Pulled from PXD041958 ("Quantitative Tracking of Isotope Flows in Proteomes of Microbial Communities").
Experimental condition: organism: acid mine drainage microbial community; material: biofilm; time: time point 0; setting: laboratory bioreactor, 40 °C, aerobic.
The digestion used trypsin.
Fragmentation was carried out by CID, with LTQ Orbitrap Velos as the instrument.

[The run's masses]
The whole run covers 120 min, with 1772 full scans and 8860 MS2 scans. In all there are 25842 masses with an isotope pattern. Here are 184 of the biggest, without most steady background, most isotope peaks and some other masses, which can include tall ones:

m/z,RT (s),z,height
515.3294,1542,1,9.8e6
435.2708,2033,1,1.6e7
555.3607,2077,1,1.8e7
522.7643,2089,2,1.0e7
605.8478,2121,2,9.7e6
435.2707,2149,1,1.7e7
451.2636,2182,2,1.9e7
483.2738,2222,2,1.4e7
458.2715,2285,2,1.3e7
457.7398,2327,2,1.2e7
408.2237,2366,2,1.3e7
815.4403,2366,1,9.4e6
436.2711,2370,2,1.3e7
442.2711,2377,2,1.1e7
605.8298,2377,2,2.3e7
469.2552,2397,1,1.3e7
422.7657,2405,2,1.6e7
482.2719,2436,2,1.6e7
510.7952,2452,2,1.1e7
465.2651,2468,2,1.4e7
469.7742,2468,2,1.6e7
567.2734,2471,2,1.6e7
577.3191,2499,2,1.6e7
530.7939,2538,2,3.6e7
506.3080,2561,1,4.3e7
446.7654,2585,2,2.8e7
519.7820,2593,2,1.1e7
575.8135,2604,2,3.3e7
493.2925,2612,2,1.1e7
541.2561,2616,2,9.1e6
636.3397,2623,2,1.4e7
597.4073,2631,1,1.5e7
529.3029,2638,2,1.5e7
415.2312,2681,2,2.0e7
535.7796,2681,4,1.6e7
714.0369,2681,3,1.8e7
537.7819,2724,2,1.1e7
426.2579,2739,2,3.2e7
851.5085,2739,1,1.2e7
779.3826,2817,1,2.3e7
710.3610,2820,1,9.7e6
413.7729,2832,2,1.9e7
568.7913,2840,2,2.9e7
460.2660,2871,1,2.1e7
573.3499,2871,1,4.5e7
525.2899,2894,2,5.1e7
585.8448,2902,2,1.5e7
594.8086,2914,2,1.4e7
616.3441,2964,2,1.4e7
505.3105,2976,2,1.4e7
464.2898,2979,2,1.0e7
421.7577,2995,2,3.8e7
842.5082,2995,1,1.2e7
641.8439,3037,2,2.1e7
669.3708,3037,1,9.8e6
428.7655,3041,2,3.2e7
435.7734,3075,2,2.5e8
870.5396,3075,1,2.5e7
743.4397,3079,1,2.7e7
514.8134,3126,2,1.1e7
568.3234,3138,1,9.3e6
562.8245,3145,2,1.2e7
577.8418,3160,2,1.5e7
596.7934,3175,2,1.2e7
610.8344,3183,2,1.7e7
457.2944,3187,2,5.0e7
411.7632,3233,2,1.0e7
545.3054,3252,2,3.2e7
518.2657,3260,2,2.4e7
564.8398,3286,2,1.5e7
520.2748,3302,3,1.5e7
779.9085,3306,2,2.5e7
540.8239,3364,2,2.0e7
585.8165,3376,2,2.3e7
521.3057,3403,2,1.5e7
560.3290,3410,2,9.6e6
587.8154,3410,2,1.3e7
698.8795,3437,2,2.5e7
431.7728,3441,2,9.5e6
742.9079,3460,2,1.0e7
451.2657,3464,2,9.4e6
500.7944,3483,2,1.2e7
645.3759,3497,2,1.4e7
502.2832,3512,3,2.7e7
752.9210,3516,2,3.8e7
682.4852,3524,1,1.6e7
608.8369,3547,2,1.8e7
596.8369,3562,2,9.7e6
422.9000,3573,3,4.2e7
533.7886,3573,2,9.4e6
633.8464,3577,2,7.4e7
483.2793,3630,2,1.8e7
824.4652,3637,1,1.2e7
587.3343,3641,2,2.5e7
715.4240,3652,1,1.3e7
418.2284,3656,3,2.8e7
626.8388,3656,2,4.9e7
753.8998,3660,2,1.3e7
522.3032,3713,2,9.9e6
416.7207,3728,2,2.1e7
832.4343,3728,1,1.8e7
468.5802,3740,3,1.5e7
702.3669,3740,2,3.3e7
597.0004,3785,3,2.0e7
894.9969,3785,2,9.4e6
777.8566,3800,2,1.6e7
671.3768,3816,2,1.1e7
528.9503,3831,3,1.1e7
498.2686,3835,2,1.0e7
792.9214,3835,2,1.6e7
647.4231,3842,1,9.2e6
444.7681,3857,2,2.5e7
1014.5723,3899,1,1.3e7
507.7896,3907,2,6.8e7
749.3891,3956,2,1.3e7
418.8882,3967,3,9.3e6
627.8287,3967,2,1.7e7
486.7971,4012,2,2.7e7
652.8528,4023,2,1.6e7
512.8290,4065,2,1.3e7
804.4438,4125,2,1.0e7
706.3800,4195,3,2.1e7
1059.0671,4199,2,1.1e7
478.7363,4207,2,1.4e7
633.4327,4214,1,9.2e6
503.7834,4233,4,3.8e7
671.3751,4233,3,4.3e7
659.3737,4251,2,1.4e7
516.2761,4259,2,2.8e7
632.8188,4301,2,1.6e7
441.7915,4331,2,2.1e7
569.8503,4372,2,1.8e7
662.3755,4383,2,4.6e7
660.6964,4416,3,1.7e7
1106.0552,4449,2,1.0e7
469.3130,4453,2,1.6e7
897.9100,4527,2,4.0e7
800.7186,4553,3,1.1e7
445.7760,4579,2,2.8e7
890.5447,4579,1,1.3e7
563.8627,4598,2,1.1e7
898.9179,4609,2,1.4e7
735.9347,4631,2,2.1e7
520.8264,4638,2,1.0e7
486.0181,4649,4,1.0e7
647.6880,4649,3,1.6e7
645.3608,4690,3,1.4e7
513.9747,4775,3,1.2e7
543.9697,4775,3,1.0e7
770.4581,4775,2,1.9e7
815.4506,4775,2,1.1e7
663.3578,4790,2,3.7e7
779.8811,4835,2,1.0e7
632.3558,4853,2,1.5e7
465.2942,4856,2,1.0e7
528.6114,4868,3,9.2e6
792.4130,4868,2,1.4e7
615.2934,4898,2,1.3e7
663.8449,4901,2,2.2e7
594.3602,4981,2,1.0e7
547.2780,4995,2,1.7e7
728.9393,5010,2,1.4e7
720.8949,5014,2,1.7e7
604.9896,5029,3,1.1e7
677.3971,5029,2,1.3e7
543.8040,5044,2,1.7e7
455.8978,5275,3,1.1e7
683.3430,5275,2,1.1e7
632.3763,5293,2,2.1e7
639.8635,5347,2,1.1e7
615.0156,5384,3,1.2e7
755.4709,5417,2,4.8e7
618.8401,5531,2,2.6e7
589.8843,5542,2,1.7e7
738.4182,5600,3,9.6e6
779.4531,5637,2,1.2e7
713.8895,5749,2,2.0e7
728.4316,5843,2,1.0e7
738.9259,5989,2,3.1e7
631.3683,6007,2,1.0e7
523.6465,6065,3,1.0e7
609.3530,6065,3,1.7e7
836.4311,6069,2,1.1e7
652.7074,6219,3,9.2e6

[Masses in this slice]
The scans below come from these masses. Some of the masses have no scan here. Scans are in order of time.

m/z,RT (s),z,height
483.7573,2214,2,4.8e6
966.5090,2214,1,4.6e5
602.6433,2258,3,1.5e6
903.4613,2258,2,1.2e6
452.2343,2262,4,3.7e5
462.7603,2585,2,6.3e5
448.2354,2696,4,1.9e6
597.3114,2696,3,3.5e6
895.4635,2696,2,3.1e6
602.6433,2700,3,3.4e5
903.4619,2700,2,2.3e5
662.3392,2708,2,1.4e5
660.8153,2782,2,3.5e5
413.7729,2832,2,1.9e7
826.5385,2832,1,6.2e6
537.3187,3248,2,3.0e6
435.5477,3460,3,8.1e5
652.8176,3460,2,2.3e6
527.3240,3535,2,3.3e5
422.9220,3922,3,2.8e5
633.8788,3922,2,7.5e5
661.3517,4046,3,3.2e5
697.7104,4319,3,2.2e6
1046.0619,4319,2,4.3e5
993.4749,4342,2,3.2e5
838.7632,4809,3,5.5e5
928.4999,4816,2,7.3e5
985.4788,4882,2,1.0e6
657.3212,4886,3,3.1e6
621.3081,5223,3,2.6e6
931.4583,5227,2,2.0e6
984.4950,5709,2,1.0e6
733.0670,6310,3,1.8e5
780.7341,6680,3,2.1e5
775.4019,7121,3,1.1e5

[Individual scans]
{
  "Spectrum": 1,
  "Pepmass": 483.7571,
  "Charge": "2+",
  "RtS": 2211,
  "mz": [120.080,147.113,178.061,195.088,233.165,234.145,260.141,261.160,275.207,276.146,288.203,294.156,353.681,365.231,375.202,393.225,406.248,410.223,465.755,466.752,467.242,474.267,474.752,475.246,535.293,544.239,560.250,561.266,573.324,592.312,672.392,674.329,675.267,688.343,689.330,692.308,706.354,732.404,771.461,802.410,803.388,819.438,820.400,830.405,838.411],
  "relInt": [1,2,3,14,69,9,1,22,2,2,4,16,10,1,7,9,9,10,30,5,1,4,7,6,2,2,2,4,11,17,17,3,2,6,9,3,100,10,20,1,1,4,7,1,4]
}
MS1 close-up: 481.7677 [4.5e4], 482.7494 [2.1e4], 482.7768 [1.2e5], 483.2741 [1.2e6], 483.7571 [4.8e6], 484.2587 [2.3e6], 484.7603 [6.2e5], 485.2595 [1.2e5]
Assigned peaks: 120.080 [imm. F], 147.113 [y1+], 233.165 [a2+], 260.141 [internal MK], 261.160 [b2+], 275.207 [y2+], 353.681 [y6++], 375.202 [b3+], 406.248 [y3+], 410.223 [y7++], 474.752 [p-H2O++], 475.246 [p-NH3++], 535.293 [y4+], 544.239 [b5-NH3+], 561.266 [b5+], 592.312 [y5+], 688.343 [y6-H2O+], 689.330 [y6-NH3+], 692.308 [b6+], 706.354 [y6+], 802.410 [y7-NH3+], 819.438 [y7+], 820.400 [b7+]
Likeliest peptide: FINGEMKK
How sure: near certain, 99%
Not ruled out: none found

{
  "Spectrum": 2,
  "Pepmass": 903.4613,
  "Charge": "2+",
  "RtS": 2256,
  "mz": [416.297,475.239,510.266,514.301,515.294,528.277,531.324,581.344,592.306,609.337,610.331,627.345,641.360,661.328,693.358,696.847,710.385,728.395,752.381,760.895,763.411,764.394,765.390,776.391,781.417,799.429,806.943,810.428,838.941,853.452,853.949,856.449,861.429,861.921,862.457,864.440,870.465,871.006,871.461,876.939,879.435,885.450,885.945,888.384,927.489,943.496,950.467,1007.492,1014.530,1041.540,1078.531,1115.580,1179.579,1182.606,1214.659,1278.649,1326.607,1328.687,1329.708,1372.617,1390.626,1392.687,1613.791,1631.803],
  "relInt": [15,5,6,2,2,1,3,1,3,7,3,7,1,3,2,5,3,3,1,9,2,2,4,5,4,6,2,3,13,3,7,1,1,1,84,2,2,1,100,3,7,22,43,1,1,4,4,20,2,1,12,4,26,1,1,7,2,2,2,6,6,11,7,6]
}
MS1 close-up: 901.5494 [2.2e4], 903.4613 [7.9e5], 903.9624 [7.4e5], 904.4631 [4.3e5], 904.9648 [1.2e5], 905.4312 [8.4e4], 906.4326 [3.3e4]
Assigned peaks: 416.297 [y3+], 510.266 [b5-H2O+], 514.301 [y4-NH3+], 528.277 [b5+], 531.324 [y4+], 609.337 [b6-H2O+], 627.345 [b6+], 661.328 [y5-NH3+], 696.847 [y13++], 710.385 [b7-H2O+], 728.395 [b7+], 752.381 [y14-NH3++], 760.895 [y14++], 765.390 [y6+], 781.417 [b8-H2O+], 799.429 [b8+], 806.943 [y16-CH4SO++], 810.428 [y15++], 838.941 [y16++], 856.449 [b9+], 861.429 [y7-H2O+], 871.461 [p-CH4SO++], 879.435 [y7+], 927.489 [b10+], 943.496 [y9-CH4SO+], 950.467 [y8+], 1007.492 [y9+], 1014.530 [y10-CH4SO+], 1041.540 [b11+], 1078.531 [y10+], 1115.580 [y11-CH4SO+], 1179.579 [y11+], 1278.649 [y12+], 1328.687 [y13-CH4SO+], 1372.617 [b14-H2O+], 1390.626 [b14+], 1392.687 [y13+], 1613.791 [b16-H2O+], 1631.803 [b16+]
Likeliest peptide: EGVKNVTAGANSM[+15.9949]DIKR
How sure: near certain, 99%
Not ruled out: none found

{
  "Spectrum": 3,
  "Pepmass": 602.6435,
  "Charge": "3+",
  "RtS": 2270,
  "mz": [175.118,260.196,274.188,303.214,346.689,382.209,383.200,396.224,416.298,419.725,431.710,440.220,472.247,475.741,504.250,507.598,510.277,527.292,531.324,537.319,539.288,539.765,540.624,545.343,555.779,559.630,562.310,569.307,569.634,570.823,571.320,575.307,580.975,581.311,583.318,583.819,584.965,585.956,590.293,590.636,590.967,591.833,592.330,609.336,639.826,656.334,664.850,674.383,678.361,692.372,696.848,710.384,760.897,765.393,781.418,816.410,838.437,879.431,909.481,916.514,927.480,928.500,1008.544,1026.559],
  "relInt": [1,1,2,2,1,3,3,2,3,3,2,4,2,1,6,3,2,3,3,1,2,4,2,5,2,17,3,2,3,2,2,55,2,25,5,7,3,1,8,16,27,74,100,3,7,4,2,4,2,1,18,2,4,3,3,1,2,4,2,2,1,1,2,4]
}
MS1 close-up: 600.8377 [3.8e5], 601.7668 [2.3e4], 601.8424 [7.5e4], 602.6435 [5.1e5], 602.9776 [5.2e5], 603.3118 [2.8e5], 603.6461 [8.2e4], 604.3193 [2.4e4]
Same neutral mass as scan 2, in a different charge state and at about the same time. The peaks in common include that scan's y3+, y4+, y6+, y7+, y13++ and y14++.
Assigned peaks: 175.118 [y1+], 303.214 [y2+], 383.200 [y6++], 396.224 [b4-H2O+], 416.298 [y3+], 419.725 [b9-H2O++], 431.710 [y7-NH3++], 440.220 [y7++], 475.741 [y8++], 504.250 [y9++], 507.598 [y14+++], 531.324 [y4+], 539.765 [y10++], 540.624 [y15+++], 555.779 [b12-H2O++], 559.630 [y16+++], 581.311 [p-CH4SO+++], 590.293 [y11++], 609.336 [b6-H2O+], 639.826 [y12++], 664.850 [y13-CH4SO++], 678.361 [y5+], 696.848 [y13++], 710.384 [b7-H2O+], 760.897 [y14++], 765.393 [y6+], 781.418 [b8-H2O+], 816.410 [b16++], 838.437 [b9-H2O+], 879.431 [y7+], 909.481 [b10-H2O+]
Likeliest peptide: EGVKNVTAGANSM[+15.9949]DIKR
How sure: near certain, 99%
Not ruled out: none found

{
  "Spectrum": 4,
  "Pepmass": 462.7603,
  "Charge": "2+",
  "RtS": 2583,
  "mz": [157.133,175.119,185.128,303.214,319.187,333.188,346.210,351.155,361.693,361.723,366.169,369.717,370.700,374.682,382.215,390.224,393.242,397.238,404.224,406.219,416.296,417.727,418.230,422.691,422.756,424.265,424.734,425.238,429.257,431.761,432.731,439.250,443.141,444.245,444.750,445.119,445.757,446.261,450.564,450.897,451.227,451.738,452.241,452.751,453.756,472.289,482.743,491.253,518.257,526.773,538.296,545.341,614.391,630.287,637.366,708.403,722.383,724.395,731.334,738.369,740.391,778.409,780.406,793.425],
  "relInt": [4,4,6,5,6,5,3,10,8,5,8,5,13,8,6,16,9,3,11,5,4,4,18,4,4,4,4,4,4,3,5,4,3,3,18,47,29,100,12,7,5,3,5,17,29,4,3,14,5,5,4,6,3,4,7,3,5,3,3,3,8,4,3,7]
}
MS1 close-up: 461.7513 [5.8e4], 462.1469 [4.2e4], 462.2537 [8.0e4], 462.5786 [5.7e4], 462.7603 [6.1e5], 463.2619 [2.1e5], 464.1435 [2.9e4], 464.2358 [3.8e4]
Assigned peaks: none
Likeliest peptide: no peptide assigned

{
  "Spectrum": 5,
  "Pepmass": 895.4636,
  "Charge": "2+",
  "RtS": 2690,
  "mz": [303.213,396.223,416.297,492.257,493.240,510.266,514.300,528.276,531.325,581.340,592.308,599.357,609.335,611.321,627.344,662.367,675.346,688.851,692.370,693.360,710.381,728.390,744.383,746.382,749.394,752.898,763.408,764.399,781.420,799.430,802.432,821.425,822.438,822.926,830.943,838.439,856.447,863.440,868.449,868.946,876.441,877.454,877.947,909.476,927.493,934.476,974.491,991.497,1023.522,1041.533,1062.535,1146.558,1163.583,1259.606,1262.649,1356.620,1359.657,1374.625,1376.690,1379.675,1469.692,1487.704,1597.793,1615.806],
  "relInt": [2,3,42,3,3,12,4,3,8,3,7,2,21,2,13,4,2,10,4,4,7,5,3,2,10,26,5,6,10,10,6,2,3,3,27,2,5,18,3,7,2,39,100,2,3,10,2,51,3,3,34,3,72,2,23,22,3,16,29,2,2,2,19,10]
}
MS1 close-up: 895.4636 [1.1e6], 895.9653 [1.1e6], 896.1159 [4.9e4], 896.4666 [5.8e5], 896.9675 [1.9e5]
Against scan 2, the neutral mass is about 16.00 Da lighter. The peaks in common include scan 2's b6+, b7+, b8+, b9+, b10+, b11+, y3+ and y4+. Shifted by that mass: scan 2's b14+ to 1374.625, b16+ to 1615.806, y6+ to 749.394, y7+ to 863.440, y8+ to 934.476.
Assigned peaks: 303.213 [y2+], 396.223 [b4-H2O+], 416.297 [y3+], 510.266 [b5-H2O+], 514.300 [y4-NH3+], 528.276 [b5+], 531.325 [y4+], 609.335 [b6-H2O+], 627.344 [b6+], 662.367 [y5+], 688.851 [y13++], 710.381 [b7-H2O+], 728.390 [b7+], 744.383 [y14-NH3++], 749.394 [y6+], 752.898 [y14++], 781.420 [b8-H2O+], 799.430 [b8+], 802.432 [y15++], 830.943 [y16++], 838.439 [b9-H2O+], 856.447 [b9+], 863.440 [y7+], 909.476 [b10-H2O+], 927.493 [b10+], 934.476 [y8+], 991.497 [y9+], 1023.522 [b11-H2O+], 1041.533 [b11+], 1062.535 [y10+], 1146.558 [y11-NH3+], 1163.583 [y11+], 1259.606 [b13+], 1262.649 [y12+], 1356.620 [b14-H2O+], 1359.657 [y13-NH3+], 1374.625 [b14+], 1376.690 [y13+], 1469.692 [b15-H2O+], 1487.704 [b15+], 1597.793 [b16-H2O+], 1615.806 [b16+]
Likeliest peptide: EGVKNVTAGANSMDIKR
How sure: near certain, 99%
Not ruled out: none found

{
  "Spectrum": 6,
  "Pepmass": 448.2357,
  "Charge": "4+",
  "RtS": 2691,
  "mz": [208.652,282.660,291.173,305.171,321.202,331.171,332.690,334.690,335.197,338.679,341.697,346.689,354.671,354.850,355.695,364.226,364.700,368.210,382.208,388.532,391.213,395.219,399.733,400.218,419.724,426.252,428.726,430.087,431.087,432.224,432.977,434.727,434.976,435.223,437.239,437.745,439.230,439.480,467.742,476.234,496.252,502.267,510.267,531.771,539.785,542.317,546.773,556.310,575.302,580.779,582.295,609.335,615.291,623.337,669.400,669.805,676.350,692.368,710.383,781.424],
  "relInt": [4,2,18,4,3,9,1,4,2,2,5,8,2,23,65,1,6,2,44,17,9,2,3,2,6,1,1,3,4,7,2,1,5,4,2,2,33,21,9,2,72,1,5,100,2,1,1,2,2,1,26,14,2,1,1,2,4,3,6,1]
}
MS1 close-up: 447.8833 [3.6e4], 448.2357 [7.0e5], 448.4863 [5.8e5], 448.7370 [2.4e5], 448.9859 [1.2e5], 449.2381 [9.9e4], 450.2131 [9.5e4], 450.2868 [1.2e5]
Against scan 3, this peptide measures about 15.99 Da lighter. Moved by the same mass, divided by the ion's charge: that scan's y7++ to 432.224, y8++ to 467.742, y9++ to 496.252, y10++ to 531.771, y11++ to 582.295.
Assigned peaks: 208.652 [y3++], 305.171 [b6-H2O++], 331.171 [y9+++], 354.850 [y10+++], 355.695 [b7-H2O++], 364.700 [b7++], 388.532 [y11+++], 391.213 [b8-H2O++], 400.218 [b8++], 419.724 [b9-H2O++], 428.726 [b9++], 432.224 [y7++], 467.742 [y8++], 496.252 [y9++], 502.267 [y14+++], 510.267 [b5-H2O+], 531.771 [y10++], 582.295 [y11++], 609.335 [b6-H2O+], 710.383 [b7-H2O+], 781.424 [b8-H2O+]
Likeliest peptide: EGVKNVTAGANSMDIKR
How sure: very likely, 90%
Not ruled out: none found

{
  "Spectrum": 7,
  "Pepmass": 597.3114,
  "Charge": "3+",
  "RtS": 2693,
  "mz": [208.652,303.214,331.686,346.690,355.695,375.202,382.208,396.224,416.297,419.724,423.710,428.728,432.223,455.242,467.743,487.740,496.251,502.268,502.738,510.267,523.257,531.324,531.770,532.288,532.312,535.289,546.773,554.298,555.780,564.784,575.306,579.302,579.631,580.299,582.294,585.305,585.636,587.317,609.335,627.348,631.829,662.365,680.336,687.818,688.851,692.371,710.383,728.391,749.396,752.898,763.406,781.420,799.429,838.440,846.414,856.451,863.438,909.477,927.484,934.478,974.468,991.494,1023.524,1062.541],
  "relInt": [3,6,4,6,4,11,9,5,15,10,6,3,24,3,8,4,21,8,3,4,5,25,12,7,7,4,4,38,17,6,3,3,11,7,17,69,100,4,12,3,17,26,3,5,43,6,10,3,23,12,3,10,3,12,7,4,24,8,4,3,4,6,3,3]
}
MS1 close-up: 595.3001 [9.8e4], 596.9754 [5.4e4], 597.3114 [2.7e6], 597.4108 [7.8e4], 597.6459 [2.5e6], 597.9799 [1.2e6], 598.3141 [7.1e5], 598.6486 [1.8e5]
Same neutral mass as scan 5, at another charge and at about the same time. The peaks in common include scan 5's y5+, y6+, y7+, y8+, y9+, y10+, y13++ and y14++.
Assigned peaks: 208.652 [y3++], 303.214 [y2+], 331.686 [y5++], 355.695 [b7-H2O++], 375.202 [y6++], 396.224 [b4-H2O+], 416.297 [y3+], 419.724 [b9-H2O++], 423.710 [y7-NH3++], 428.728 [b9++], 432.223 [y7++], 455.242 [b10-H2O++], 467.743 [y8++], 487.740 [y9-NH3++], 496.251 [y9++], 502.268 [y14+++], 510.267 [b5-H2O+], 523.257 [y10-NH3++], 531.324 [y4+], 531.770 [y10++], 535.289 [y15+++], 554.298 [y16+++], 555.780 [b12-H2O++], 564.784 [b12++], 582.294 [y11++], 609.335 [b6-H2O+], 627.348 [b6+], 631.829 [y12++], 662.365 [y5+], 680.336 [y13-NH3++], 687.818 [b14++], 688.851 [y13++], 710.383 [b7-H2O+], 728.391 [b7+], 749.396 [y6+], 752.898 [y14++], 781.420 [b8-H2O+], 799.429 [b8+], 838.440 [b9-H2O+], 846.414 [y7-NH3+], 856.451 [b9+], 863.438 [y7+], 909.477 [b10-H2O+], 927.484 [b10+], 934.478 [y8+], 974.468 [y9-NH3+], 991.494 [y9+], 1023.524 [b11-H2O+], 1062.541 [y10+]
Likeliest peptide: EGVKNVTAGANSMDIKR
How sure: near certain, 99%
Not ruled out: none found

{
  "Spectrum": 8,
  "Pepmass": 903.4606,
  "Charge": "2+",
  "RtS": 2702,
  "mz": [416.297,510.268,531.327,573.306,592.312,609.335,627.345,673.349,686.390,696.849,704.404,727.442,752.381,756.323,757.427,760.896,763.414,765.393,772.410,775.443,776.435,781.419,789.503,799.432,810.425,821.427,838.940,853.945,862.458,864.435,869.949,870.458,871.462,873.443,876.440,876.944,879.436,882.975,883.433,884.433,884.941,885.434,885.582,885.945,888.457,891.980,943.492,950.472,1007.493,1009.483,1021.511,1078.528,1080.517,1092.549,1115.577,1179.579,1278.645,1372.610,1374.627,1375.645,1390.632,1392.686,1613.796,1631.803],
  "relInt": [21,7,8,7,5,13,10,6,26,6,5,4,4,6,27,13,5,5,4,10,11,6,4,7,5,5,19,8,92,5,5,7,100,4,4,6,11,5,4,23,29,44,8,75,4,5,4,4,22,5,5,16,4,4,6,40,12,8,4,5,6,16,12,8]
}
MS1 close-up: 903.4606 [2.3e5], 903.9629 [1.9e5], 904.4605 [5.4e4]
Same precursor as scan 2, but 7 min later. Recurring here: that scan's y10+, y11+, y12+, y13+, y13++, y14++, y15++ and y16++.
Assigned peaks: 416.297 [y3+], 510.268 [b5-H2O+], 531.327 [y4+], 609.335 [b6-H2O+], 627.345 [b6+], 696.849 [y13++], 752.381 [y14-NH3++], 760.896 [y14++], 765.393 [y6+], 781.419 [b8-H2O+], 799.432 [b8+], 810.425 [y15++], 838.940 [y16++], 871.462 [p-CH4SO++], 879.436 [y7+], 943.492 [y9-CH4SO+], 950.472 [y8+], 1007.493 [y9+], 1078.528 [y10+], 1115.577 [y11-CH4SO+], 1179.579 [y11+], 1278.645 [y12+], 1372.610 [b14-H2O+], 1390.632 [b14+], 1392.686 [y13+], 1613.796 [b16-H2O+], 1631.803 [b16+]
Likeliest peptide: EGVKNVTAGANSM[+15.9949]DIKR
How sure: near certain, 99%
Not ruled out: none found

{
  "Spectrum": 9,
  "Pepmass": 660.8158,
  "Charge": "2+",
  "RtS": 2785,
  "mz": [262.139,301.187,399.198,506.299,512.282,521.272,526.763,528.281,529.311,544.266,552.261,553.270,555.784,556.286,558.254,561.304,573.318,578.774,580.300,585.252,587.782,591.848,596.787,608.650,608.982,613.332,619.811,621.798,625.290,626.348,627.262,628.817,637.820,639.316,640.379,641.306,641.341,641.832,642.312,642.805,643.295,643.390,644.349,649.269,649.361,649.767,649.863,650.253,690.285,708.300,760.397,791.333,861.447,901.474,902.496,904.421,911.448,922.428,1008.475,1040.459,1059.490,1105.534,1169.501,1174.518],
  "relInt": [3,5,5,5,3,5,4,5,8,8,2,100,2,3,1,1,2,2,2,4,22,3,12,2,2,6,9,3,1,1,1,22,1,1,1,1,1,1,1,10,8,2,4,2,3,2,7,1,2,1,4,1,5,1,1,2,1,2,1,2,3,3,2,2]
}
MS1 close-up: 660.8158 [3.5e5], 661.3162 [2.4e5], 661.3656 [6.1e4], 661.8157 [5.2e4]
Assigned peaks: 262.139 [y2+], 399.198 [y3+], 512.282 [y4+], 521.272 [y9-CH4SO++], 544.266 [y9-H2O++], 553.270 [y9++], 587.782 [y10-H2O++], 596.787 [y10++], 613.332 [y5+], 625.290 [y11++], 628.817 [p-CH4SO++], 690.285 [b7-H2O+], 708.300 [b7+], 760.397 [y6+], 791.333 [b8-H2O+], 861.447 [y7+], 904.421 [b9-H2O+], 922.428 [b9+], 1008.475 [y8+], 1059.490 [b10+], 1105.534 [y9+], 1174.518 [b11+]
Likeliest peptide: AGSPM[+15.9949]TFTLHDK
How sure: near certain, 99%
Not ruled out: none found

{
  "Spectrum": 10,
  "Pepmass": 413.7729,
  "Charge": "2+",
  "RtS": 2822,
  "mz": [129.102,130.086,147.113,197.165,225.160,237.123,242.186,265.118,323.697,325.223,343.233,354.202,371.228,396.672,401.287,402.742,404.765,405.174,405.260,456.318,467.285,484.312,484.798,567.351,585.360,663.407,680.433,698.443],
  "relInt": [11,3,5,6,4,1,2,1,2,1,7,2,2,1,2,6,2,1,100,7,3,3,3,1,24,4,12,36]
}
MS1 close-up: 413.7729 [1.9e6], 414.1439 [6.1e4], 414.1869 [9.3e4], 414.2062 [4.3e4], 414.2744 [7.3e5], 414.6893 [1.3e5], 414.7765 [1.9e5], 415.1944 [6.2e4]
Assigned peaks: 129.102 [y1-H2O+], 130.086 [y1-NH3+], 147.113 [y1+], 225.160 [b2-NH3+], 242.186 [b2+], 325.223 [y3-H2O+], 343.233 [y3+], 354.202 [b3-NH3+], 371.228 [b3+], 404.765 [p-H2O++], 405.260 [p-NH3++], 456.318 [y4+], 467.285 [b4-NH3+], 484.312 [b4+], 567.351 [y5-H2O+], 585.360 [y5+], 663.407 [b6-NH3+], 680.433 [b6+], 698.443 [y6+]
Likeliest peptide: KIEIPVK
How sure: very likely, 90%
Not ruled out: none found

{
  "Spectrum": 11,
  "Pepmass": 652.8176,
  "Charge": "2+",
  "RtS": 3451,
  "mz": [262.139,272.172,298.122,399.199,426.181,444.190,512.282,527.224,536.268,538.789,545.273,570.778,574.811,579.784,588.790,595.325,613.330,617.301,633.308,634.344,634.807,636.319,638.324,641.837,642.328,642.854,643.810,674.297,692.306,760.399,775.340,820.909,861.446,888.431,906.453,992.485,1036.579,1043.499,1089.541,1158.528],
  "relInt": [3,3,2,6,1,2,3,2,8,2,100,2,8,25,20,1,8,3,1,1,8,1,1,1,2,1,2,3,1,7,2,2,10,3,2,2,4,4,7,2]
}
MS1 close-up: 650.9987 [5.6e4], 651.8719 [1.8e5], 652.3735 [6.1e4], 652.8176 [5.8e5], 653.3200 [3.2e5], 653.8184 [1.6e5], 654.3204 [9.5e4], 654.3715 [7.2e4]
Against scan 9, this peptide measures about 16.00 Da lighter. Shared peaks include that scan's y2+, y3+, y4+, y5+, y6+ and y7+. Moved by the same mass: scan 9's b7+ to 692.306, b10+ to 1043.499, b11+ to 1158.528, y8+ to 992.485, y9+ to 1089.541.
Assigned peaks: 262.139 [y2+], 399.199 [y3+], 426.181 [b5-H2O+], 444.190 [b5+], 512.282 [y4+], 527.224 [b6-H2O+], 536.268 [y9-H2O++], 545.273 [y9++], 579.784 [y10-H2O++], 588.790 [y10++], 595.325 [y5-H2O+], 613.330 [y5+], 617.301 [y11++], 643.810 [p-H2O++], 674.297 [b7-H2O+], 692.306 [b7+], 760.399 [y6+], 775.340 [b8-H2O+], 861.446 [y7+], 888.431 [b9-H2O+], 992.485 [y8+], 1043.499 [b10+], 1089.541 [y9+], 1158.528 [b11+]
Likeliest peptide: AGSPMTFTLHDK
How sure: near certain, 99%
Not ruled out: none found

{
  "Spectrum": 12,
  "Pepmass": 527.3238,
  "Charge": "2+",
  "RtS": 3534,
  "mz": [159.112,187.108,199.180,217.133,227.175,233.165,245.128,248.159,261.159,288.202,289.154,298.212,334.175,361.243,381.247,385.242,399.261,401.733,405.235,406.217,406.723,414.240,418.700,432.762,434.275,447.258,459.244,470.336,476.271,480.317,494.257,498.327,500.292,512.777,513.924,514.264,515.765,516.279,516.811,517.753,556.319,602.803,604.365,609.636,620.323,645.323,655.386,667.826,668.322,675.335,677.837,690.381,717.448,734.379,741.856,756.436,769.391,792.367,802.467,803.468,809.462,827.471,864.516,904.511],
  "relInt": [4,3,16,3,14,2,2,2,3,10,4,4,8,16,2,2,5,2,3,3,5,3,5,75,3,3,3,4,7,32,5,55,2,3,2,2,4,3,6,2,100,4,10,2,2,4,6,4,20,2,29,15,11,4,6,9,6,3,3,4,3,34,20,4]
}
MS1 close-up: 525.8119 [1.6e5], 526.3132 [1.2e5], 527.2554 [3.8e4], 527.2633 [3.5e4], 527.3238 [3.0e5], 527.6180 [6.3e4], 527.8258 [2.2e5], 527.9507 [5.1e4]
Assigned peaks: 199.180 [a2+], 227.175 [b2+], 298.212 [b3+], 381.247 [b4-H2O+], 385.242 [internal IATV], 399.261 [b4+], 405.235 [y8-H2O++], 414.240 [y8++], 470.336 [a5+], 480.317 [b5-H2O+], 498.327 [b5+], 556.319 [y5+], 655.386 [y6+], 756.436 [y7+], 809.462 [y8-H2O+], 827.471 [y8+]
Likeliest peptide: IIATVPGINR
How sure: very likely, 90%
Not ruled out: none found

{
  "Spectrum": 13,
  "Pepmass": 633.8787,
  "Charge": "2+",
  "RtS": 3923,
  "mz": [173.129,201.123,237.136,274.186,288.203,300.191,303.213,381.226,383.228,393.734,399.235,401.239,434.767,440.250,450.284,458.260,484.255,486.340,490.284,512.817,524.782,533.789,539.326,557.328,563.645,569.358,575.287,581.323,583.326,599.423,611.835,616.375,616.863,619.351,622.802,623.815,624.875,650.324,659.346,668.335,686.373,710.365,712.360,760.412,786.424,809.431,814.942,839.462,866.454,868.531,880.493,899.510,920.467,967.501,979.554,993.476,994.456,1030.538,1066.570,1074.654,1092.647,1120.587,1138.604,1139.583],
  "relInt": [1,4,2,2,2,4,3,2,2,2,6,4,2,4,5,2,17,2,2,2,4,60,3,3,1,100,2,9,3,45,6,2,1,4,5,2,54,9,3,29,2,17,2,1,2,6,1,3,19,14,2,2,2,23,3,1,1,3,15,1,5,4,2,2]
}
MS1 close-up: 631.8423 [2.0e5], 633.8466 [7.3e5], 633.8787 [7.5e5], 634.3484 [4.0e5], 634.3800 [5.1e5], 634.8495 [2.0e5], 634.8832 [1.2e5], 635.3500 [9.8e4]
Assigned peaks: 288.203 [y2+], 381.226 [b3-H2O+], 399.235 [b3+], 434.767 [y8++], 486.340 [y4+], 490.284 [b9++], 512.817 [y9++], 569.358 [y10++], 599.423 [y5+], 624.875 [p-H2O++], 650.324 [b6-H2O+], 668.335 [b6+], 868.531 [y8+], 880.493 [b8+], 979.554 [b9+], 1092.647 [b10+]
Likeliest peptide: EIRPGDIVVIR
How sure: near certain, 99%
Not ruled out: none found

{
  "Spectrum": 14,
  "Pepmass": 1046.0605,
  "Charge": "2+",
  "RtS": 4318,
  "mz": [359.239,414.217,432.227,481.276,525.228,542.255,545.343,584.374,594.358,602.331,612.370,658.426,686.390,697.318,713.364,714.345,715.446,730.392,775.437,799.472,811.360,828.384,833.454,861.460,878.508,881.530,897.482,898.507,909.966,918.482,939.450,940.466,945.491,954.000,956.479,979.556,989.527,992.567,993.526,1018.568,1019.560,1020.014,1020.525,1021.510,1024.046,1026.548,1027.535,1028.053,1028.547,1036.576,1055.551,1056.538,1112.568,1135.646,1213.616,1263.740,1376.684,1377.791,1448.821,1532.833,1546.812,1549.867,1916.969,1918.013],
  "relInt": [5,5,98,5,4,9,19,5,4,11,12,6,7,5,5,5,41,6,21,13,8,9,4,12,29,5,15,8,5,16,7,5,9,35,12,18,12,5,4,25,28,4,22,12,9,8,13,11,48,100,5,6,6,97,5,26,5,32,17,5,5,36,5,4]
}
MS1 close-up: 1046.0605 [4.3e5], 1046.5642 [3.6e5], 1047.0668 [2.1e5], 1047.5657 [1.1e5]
Assigned peaks: 359.239 [y3+], 525.228 [b6-NH3+], 542.255 [b6+], 545.343 [y5+], 658.426 [y6+], 697.318 [b8-NH3+], 714.345 [b8+], 715.446 [y7+], 775.437 [y15++], 811.360 [b9-NH3+], 828.384 [b9+], 861.460 [y17++], 878.508 [y8+], 909.966 [y18-NH3++], 918.482 [y18++], 939.450 [b10-NH3+], 945.491 [y19-NH3++], 954.000 [y19++], 956.479 [b10+], 979.556 [y9+], 989.527 [y20++], 1018.568 [y10-H2O+], 1019.560 [y10-NH3+], 1036.576 [y10+], 1055.551 [b11+], 1112.568 [b12+], 1135.646 [y11+], 1213.616 [b13+], 1263.740 [y12+], 1376.684 [b14+], 1377.791 [y13+], 1448.821 [y14+], 1532.833 [y15-NH3+], 1549.867 [y15+]
Likeliest peptide: IAANGDTANKVGTYGLSVLAR
How sure: near certain, 99%
Not ruled out: none found

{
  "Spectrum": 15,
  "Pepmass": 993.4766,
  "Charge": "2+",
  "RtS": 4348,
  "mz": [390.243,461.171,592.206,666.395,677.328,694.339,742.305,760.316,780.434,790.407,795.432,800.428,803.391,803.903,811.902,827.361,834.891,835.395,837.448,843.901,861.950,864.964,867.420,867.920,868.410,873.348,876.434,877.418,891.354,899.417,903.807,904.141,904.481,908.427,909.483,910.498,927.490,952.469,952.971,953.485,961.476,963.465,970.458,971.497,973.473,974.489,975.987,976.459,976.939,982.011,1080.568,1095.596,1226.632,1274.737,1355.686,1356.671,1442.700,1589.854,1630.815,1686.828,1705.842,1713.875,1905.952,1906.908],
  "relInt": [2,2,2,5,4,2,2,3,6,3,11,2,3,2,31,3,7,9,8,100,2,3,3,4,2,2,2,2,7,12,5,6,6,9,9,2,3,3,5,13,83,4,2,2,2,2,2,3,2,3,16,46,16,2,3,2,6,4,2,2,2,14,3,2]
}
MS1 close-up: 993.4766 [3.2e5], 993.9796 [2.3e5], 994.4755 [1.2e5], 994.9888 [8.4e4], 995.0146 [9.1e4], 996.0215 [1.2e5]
Assigned peaks: 390.243 [y3+], 461.171 [internal Q[+0.9840]PM[+15.9949]S], 592.206 [internal PM[+15.9949]SQ[+0.9840]M], 666.395 [y5+], 742.305 [b7-H2O+], 760.316 [b7+], 780.434 [y6+], 811.902 [y14-CH4SO++], 827.361 [b8-CH4SO+], 834.891 [y14-H2O++], 835.395 [y14-NH3++], 843.901 [y14++], 873.348 [b8-H2O+], 891.354 [b8+], 899.417 [y15-H2O++], 908.427 [y15++], 909.483 [y7-H2O+], 927.490 [y7+], 961.476 [p-CH4SO++], 1095.596 [y9+], 1226.632 [y10+], 1355.686 [y11+], 1442.700 [y12+], 1686.828 [y14+]
Likeliest peptide: AVQ[+0.9840]PM[+15.9949]SQ[+0.9840]MPAFNYLSKR
How sure: near certain, 98%
Not ruled out: none found

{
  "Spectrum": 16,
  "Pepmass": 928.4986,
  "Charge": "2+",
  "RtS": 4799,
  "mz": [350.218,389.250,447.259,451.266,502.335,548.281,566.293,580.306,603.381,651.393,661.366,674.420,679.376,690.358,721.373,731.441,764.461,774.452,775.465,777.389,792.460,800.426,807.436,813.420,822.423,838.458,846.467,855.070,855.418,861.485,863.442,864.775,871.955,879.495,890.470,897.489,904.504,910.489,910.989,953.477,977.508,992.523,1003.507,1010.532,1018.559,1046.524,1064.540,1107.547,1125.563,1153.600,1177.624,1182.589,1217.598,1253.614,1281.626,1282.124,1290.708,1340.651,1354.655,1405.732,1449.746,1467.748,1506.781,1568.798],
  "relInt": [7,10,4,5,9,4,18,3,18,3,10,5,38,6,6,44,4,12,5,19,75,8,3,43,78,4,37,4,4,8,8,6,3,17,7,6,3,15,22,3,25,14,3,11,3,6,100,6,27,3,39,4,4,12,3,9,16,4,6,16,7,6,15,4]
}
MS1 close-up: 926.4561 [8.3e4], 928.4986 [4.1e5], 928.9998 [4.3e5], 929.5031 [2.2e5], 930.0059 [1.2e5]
Assigned peaks: none
Likeliest peptide: no reliable match

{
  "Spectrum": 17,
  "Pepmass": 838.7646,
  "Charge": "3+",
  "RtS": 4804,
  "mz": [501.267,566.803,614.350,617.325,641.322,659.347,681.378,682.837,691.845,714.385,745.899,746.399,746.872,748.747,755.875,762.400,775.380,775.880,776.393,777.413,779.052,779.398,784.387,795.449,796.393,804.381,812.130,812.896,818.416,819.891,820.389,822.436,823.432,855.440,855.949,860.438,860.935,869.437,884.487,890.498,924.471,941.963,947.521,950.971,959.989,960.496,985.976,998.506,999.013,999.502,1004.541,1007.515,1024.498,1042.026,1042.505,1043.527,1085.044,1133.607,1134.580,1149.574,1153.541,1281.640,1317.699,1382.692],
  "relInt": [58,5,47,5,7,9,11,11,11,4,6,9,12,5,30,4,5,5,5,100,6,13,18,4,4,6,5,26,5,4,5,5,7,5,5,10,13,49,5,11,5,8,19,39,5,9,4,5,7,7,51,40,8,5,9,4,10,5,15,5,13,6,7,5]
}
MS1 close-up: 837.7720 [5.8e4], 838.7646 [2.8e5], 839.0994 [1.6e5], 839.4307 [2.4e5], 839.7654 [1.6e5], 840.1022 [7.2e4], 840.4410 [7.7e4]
Assigned peaks: 501.267 [y5+], 566.803 [y11++], 614.350 [y6+], 617.325 [y12++], 641.322 [b11++], 681.378 [y13++], 682.837 [b12-H2O++], 691.845 [b12++], 745.899 [y14++], 746.399 [y14++ M+1], 746.872 [b13-H2O++], 755.875 [b13++], 775.380 [b14-H2O++], 775.880 [b14-H2O++ M+1], 777.413 [y7+], 784.387 [b14++], 796.393 [b7+], 804.381 [b15-NH3++], 812.896 [b15++], 860.438 [b16-H2O++], 860.935 [b16-H2O++ M+1], 869.437 [b16++], 890.498 [y8+], 924.471 [y17++], 941.963 [b17-H2O++], 947.521 [y9+], 950.971 [b17++], 959.989 [y18++], 960.496 [y18++ M+1], 998.506 [b18-H2O++], 999.013 [b18-H2O++ M+1], 1004.541 [y10+], 1007.515 [b18++], 1024.498 [b9+], 1085.044 [y20++], 1134.580 [y21++], 1153.541 [b10+], 1281.640 [b11+], 1382.692 [b12+]
Likeliest peptide: VFVSYAEEVEKTQGGLYIPDAAK
How sure: near certain, 99%
Not ruled out: none found

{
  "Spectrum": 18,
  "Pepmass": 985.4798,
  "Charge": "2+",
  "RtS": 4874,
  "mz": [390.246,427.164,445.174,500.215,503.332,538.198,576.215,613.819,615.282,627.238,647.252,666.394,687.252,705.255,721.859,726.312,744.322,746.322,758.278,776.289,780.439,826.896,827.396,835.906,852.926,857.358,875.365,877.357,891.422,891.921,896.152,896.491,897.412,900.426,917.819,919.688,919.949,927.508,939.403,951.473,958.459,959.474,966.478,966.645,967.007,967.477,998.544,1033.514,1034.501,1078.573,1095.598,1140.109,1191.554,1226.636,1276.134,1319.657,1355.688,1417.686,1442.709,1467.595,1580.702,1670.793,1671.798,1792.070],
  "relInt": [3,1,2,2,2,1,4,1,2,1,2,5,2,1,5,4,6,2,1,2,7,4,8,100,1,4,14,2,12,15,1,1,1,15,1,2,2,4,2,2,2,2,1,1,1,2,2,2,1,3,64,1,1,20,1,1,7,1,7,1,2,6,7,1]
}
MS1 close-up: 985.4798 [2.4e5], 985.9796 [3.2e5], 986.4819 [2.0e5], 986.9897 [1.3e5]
Against scan 15, the neutral mass is about 15.99 Da lighter. Shared peaks include scan 15's y3+, y5+, y6+, y7+, y9+, y10+, y11+ and y12+. Moved by the same mass, divided by the ion's charge: that scan's b7+ to 744.322, b8+ to 875.365, y14++ to 835.906, y15++ to 900.426.
Assigned peaks: 390.246 [y3+], 445.174 [internal Q[+0.9840]PMS], 503.332 [y4+], 576.215 [internal PMSQ[+0.9840]M], 613.819 [y10++], 615.282 [b6+], 666.394 [y5+], 721.859 [y12++], 726.312 [b7-H2O+], 744.322 [b7+], 780.439 [y6+], 826.896 [y14-H2O++], 827.396 [y14-NH3++], 835.906 [y14++], 857.358 [b8-H2O+], 875.365 [b8+], 891.422 [y15-H2O++], 891.921 [y15-NH3++], 900.426 [y15++], 927.508 [y7+], 998.544 [y8+], 1078.573 [y9-NH3+], 1095.598 [y9+], 1226.636 [y10+], 1355.688 [y11+], 1442.709 [y12+], 1580.702 [b14+], 1670.793 [y14+], 1671.798 [y14+ M+1]
Likeliest peptide: AVQ[+0.9840]PMSQ[+0.9840]MPAFNYLSKR
How sure: near certain, 99%
Not ruled out: none found

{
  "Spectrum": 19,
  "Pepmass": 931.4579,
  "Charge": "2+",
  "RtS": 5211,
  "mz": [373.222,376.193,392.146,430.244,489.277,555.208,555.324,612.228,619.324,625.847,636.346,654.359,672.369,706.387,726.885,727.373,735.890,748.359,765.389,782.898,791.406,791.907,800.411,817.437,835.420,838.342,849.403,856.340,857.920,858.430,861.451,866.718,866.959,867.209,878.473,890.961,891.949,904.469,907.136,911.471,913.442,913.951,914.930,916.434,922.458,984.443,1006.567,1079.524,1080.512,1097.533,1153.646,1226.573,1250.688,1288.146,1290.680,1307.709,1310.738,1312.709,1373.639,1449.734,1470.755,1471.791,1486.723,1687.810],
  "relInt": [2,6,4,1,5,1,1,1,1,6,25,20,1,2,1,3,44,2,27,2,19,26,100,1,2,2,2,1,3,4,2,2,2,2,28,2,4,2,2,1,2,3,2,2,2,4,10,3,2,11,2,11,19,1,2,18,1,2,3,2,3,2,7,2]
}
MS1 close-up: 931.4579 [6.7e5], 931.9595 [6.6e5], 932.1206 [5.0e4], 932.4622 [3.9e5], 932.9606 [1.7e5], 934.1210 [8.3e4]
Assigned peaks: 373.222 [internal PFK], 376.193 [y3+], 392.146 [b3+], 430.244 [internal GPFK], 489.277 [y4+], 555.208 [b4+], 612.228 [b5+], 619.324 [y5-NH3+], 625.847 [y10++], 636.346 [y5+], 654.359 [y11++], 726.885 [y12-H2O++], 727.373 [y12-NH3++], 735.890 [y12++], 748.359 [y6-NH3+], 765.389 [y6+], 791.406 [y13-H2O++], 791.907 [y13-H2O++ M+1], 800.411 [y13++], 838.342 [b7-H2O+], 849.403 [y14-NH3++], 857.920 [y14++], 861.451 [y7-NH3+], 878.473 [y7+], 922.458 [p-H2O++], 984.443 [b8+], 1006.567 [y8+], 1079.524 [b9-H2O+], 1080.512 [b9-NH3+], 1097.533 [b9+], 1226.573 [b10+], 1250.688 [y10+], 1290.680 [y11-NH3+], 1307.709 [y11+], 1373.639 [b11+], 1486.723 [b12+], 1687.810 [b14+]
Likeliest peptide: FDEYGPFKIEFISNR
How sure: near certain, 99%
Not ruled out: none found

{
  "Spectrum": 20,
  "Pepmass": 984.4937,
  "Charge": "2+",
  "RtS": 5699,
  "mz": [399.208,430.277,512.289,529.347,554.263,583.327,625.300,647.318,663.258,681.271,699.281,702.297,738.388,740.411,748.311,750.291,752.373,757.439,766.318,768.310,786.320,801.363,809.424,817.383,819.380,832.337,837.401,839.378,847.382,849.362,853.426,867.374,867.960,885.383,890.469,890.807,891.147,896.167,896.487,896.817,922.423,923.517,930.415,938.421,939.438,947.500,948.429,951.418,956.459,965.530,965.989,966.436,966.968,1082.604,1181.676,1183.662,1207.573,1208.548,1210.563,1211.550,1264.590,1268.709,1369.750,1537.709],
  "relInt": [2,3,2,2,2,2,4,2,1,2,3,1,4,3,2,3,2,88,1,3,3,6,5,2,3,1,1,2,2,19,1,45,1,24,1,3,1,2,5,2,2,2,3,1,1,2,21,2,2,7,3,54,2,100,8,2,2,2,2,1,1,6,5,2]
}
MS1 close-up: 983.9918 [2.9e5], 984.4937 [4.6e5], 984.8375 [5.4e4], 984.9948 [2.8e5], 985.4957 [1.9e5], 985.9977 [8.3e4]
Assigned peaks: 399.208 [internal PMVA], 430.277 [y4+], 512.289 [internal PMVAI], 529.347 [y5+], 554.263 [internal PEPMV], 583.327 [internal PMVAIA], 625.300 [internal PEPMVA], 681.271 [b6-H2O+], 699.281 [b6+], 740.411 [y7-NH3+], 757.439 [y7+], 768.310 [b7-H2O+], 786.320 [b7+], 867.374 [b8-H2O+], 867.960 [y16++], 885.383 [b8+], 965.530 [y9-H2O+], 966.436 [b9-H2O+], 1082.604 [y10+], 1181.676 [y11+], 1210.563 [b11+], 1268.709 [y12+], 1369.750 [y13+], 1537.709 [b14+]
Likeliest peptide: TMFSMTSVVPEPMVAIAR at M+1
How sure: very likely, 90%
Not ruled out: none found

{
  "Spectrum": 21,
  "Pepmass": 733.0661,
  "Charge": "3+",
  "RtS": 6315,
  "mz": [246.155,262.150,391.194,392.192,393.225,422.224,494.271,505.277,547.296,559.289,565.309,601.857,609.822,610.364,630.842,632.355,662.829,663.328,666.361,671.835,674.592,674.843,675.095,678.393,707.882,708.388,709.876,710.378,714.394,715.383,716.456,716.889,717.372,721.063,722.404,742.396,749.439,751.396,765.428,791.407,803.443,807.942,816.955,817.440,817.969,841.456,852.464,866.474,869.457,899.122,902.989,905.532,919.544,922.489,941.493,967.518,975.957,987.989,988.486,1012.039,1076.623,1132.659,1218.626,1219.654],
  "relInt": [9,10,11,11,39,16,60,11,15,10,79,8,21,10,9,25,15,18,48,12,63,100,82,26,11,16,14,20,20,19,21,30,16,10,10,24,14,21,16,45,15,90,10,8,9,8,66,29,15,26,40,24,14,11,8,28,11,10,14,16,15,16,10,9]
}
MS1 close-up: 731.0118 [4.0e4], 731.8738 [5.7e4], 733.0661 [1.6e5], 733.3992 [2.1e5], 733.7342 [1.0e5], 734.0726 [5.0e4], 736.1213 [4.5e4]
Assigned peaks: 246.155 [y2+], 393.225 [y3+], 494.271 [y4+], 547.296 [y5-H2O+], 565.309 [y5+], 678.393 [y6+], 765.428 [y7+], 866.474 [y8+], 1218.626 [b12+]
Likeliest peptide: PIETPEGPNIGLITSLATFAR
How sure: very likely, 90%
Not ruled out: none found

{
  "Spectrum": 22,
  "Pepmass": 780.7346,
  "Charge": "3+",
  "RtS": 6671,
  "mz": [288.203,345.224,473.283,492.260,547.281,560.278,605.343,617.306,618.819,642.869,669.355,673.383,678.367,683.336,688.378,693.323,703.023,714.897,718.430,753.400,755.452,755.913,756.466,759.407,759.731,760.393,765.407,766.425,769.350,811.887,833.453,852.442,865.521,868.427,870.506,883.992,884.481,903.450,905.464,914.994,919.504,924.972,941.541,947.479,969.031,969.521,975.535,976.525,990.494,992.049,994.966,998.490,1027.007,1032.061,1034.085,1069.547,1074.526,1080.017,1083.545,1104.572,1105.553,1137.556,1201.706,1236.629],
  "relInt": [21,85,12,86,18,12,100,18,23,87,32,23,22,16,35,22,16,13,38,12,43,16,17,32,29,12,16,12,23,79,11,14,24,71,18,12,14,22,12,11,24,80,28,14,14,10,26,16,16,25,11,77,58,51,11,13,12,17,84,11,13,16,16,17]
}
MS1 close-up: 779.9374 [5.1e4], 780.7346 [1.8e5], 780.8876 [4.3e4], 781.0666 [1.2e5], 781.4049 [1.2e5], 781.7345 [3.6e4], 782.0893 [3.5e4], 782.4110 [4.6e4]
Assigned peaks: 288.203 [y2+], 345.224 [y3+], 492.260 [y4+], 605.343 [y5+], 669.355 [b7+], 718.430 [y6+], 759.407 [p-CH4SO+++], 903.450 [b9+], 975.535 [y9+], 990.494 [b10+], 1069.547 [y20-H2O++], 1104.572 [y10+], 1137.556 [b11+], 1236.629 [b12+]
Likeliest peptide: SPAVSNLSFSFVEGEALLM[+15.9949]GLR
How sure: near certain, 98%
Not ruled out: none found

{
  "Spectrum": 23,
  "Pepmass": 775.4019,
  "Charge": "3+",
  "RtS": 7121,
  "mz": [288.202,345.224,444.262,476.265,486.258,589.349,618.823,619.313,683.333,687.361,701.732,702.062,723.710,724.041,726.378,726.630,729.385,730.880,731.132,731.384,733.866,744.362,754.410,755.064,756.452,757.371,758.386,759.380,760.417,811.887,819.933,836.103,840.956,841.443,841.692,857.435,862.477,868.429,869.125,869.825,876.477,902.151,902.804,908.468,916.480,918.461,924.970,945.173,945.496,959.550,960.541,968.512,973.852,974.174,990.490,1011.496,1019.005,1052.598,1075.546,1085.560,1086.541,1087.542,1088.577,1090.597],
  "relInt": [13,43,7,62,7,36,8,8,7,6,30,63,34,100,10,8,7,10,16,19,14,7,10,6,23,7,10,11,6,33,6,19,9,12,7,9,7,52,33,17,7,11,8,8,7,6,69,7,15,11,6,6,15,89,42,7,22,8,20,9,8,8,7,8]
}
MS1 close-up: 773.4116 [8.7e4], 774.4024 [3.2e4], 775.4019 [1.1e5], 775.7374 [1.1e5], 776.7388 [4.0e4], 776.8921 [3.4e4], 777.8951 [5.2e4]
Compared with scan 22, this peptide measures about 16.00 Da lighter. Shared peaks include scan 22's b10+, y2+ and y3+. Moved by the same mass: that scan's y4+ to 476.265, y5+ to 589.349, y10+ to 1088.577.
Assigned peaks: 288.202 [y2+], 345.224 [y3+], 476.265 [y4+], 589.349 [y5+], 990.490 [b10+], 1088.577 [y10+]
Likeliest peptide: SPAVSNLSFSFVEGEALLMGLR
How sure: very likely, 90%
Not ruled out: none found

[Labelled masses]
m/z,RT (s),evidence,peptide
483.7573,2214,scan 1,FINGEMKK
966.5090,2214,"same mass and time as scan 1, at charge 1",FINGEMKK
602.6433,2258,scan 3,EGVKNVTAGANSM[+15.9949]DIKR
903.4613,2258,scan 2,EGVKNVTAGANSM[+15.9949]DIKR
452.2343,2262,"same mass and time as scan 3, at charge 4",EGVKNVTAGANSM[+15.9949]DIKR
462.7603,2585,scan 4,unlabelled
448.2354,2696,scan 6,EGVKNVTAGANSMDIKR
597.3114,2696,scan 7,EGVKNVTAGANSMDIKR
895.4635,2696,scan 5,EGVKNVTAGANSMDIKR
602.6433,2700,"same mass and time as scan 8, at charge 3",EGVKNVTAGANSM[+15.9949]DIKR
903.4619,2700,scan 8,EGVKNVTAGANSM[+15.9949]DIKR
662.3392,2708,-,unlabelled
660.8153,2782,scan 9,AGSPM[+15.9949]TFTLHDK
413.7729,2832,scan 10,KIEIPVK
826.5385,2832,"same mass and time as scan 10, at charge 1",KIEIPVK
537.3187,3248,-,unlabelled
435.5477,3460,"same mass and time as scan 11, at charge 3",AGSPMTFTLHDK
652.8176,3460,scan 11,AGSPMTFTLHDK
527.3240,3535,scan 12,IIATVPGINR
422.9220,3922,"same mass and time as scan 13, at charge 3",EIRPGDIVVIR
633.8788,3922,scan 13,EIRPGDIVVIR
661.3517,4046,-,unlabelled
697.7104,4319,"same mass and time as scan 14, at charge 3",IAANGDTANKVGTYGLSVLAR
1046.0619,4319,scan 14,IAANGDTANKVGTYGLSVLAR
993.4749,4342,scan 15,AVQ[+0.9840]PM[+15.9949]SQ[+0.9840]MPAFNYLSKR
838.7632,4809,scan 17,VFVSYAEEVEKTQGGLYIPDAAK
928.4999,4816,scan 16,unlabelled
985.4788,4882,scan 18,AVQ[+0.9840]PMSQ[+0.9840]MPAFNYLSKR
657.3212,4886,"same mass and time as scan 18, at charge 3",AVQ[+0.9840]PMSQ[+0.9840]MPAFNYLSKR
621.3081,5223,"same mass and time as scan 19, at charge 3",FDEYGPFKIEFISNR
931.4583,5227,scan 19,FDEYGPFKIEFISNR
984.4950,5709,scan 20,TMFSMTSVVPEPMVAIAR at M+1
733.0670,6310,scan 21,PIETPEGPNIGLITSLATFAR
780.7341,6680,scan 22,SPAVSNLSFSFVEGEALLM[+15.9949]GLR
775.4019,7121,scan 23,SPAVSNLSFSFVEGEALLMGLR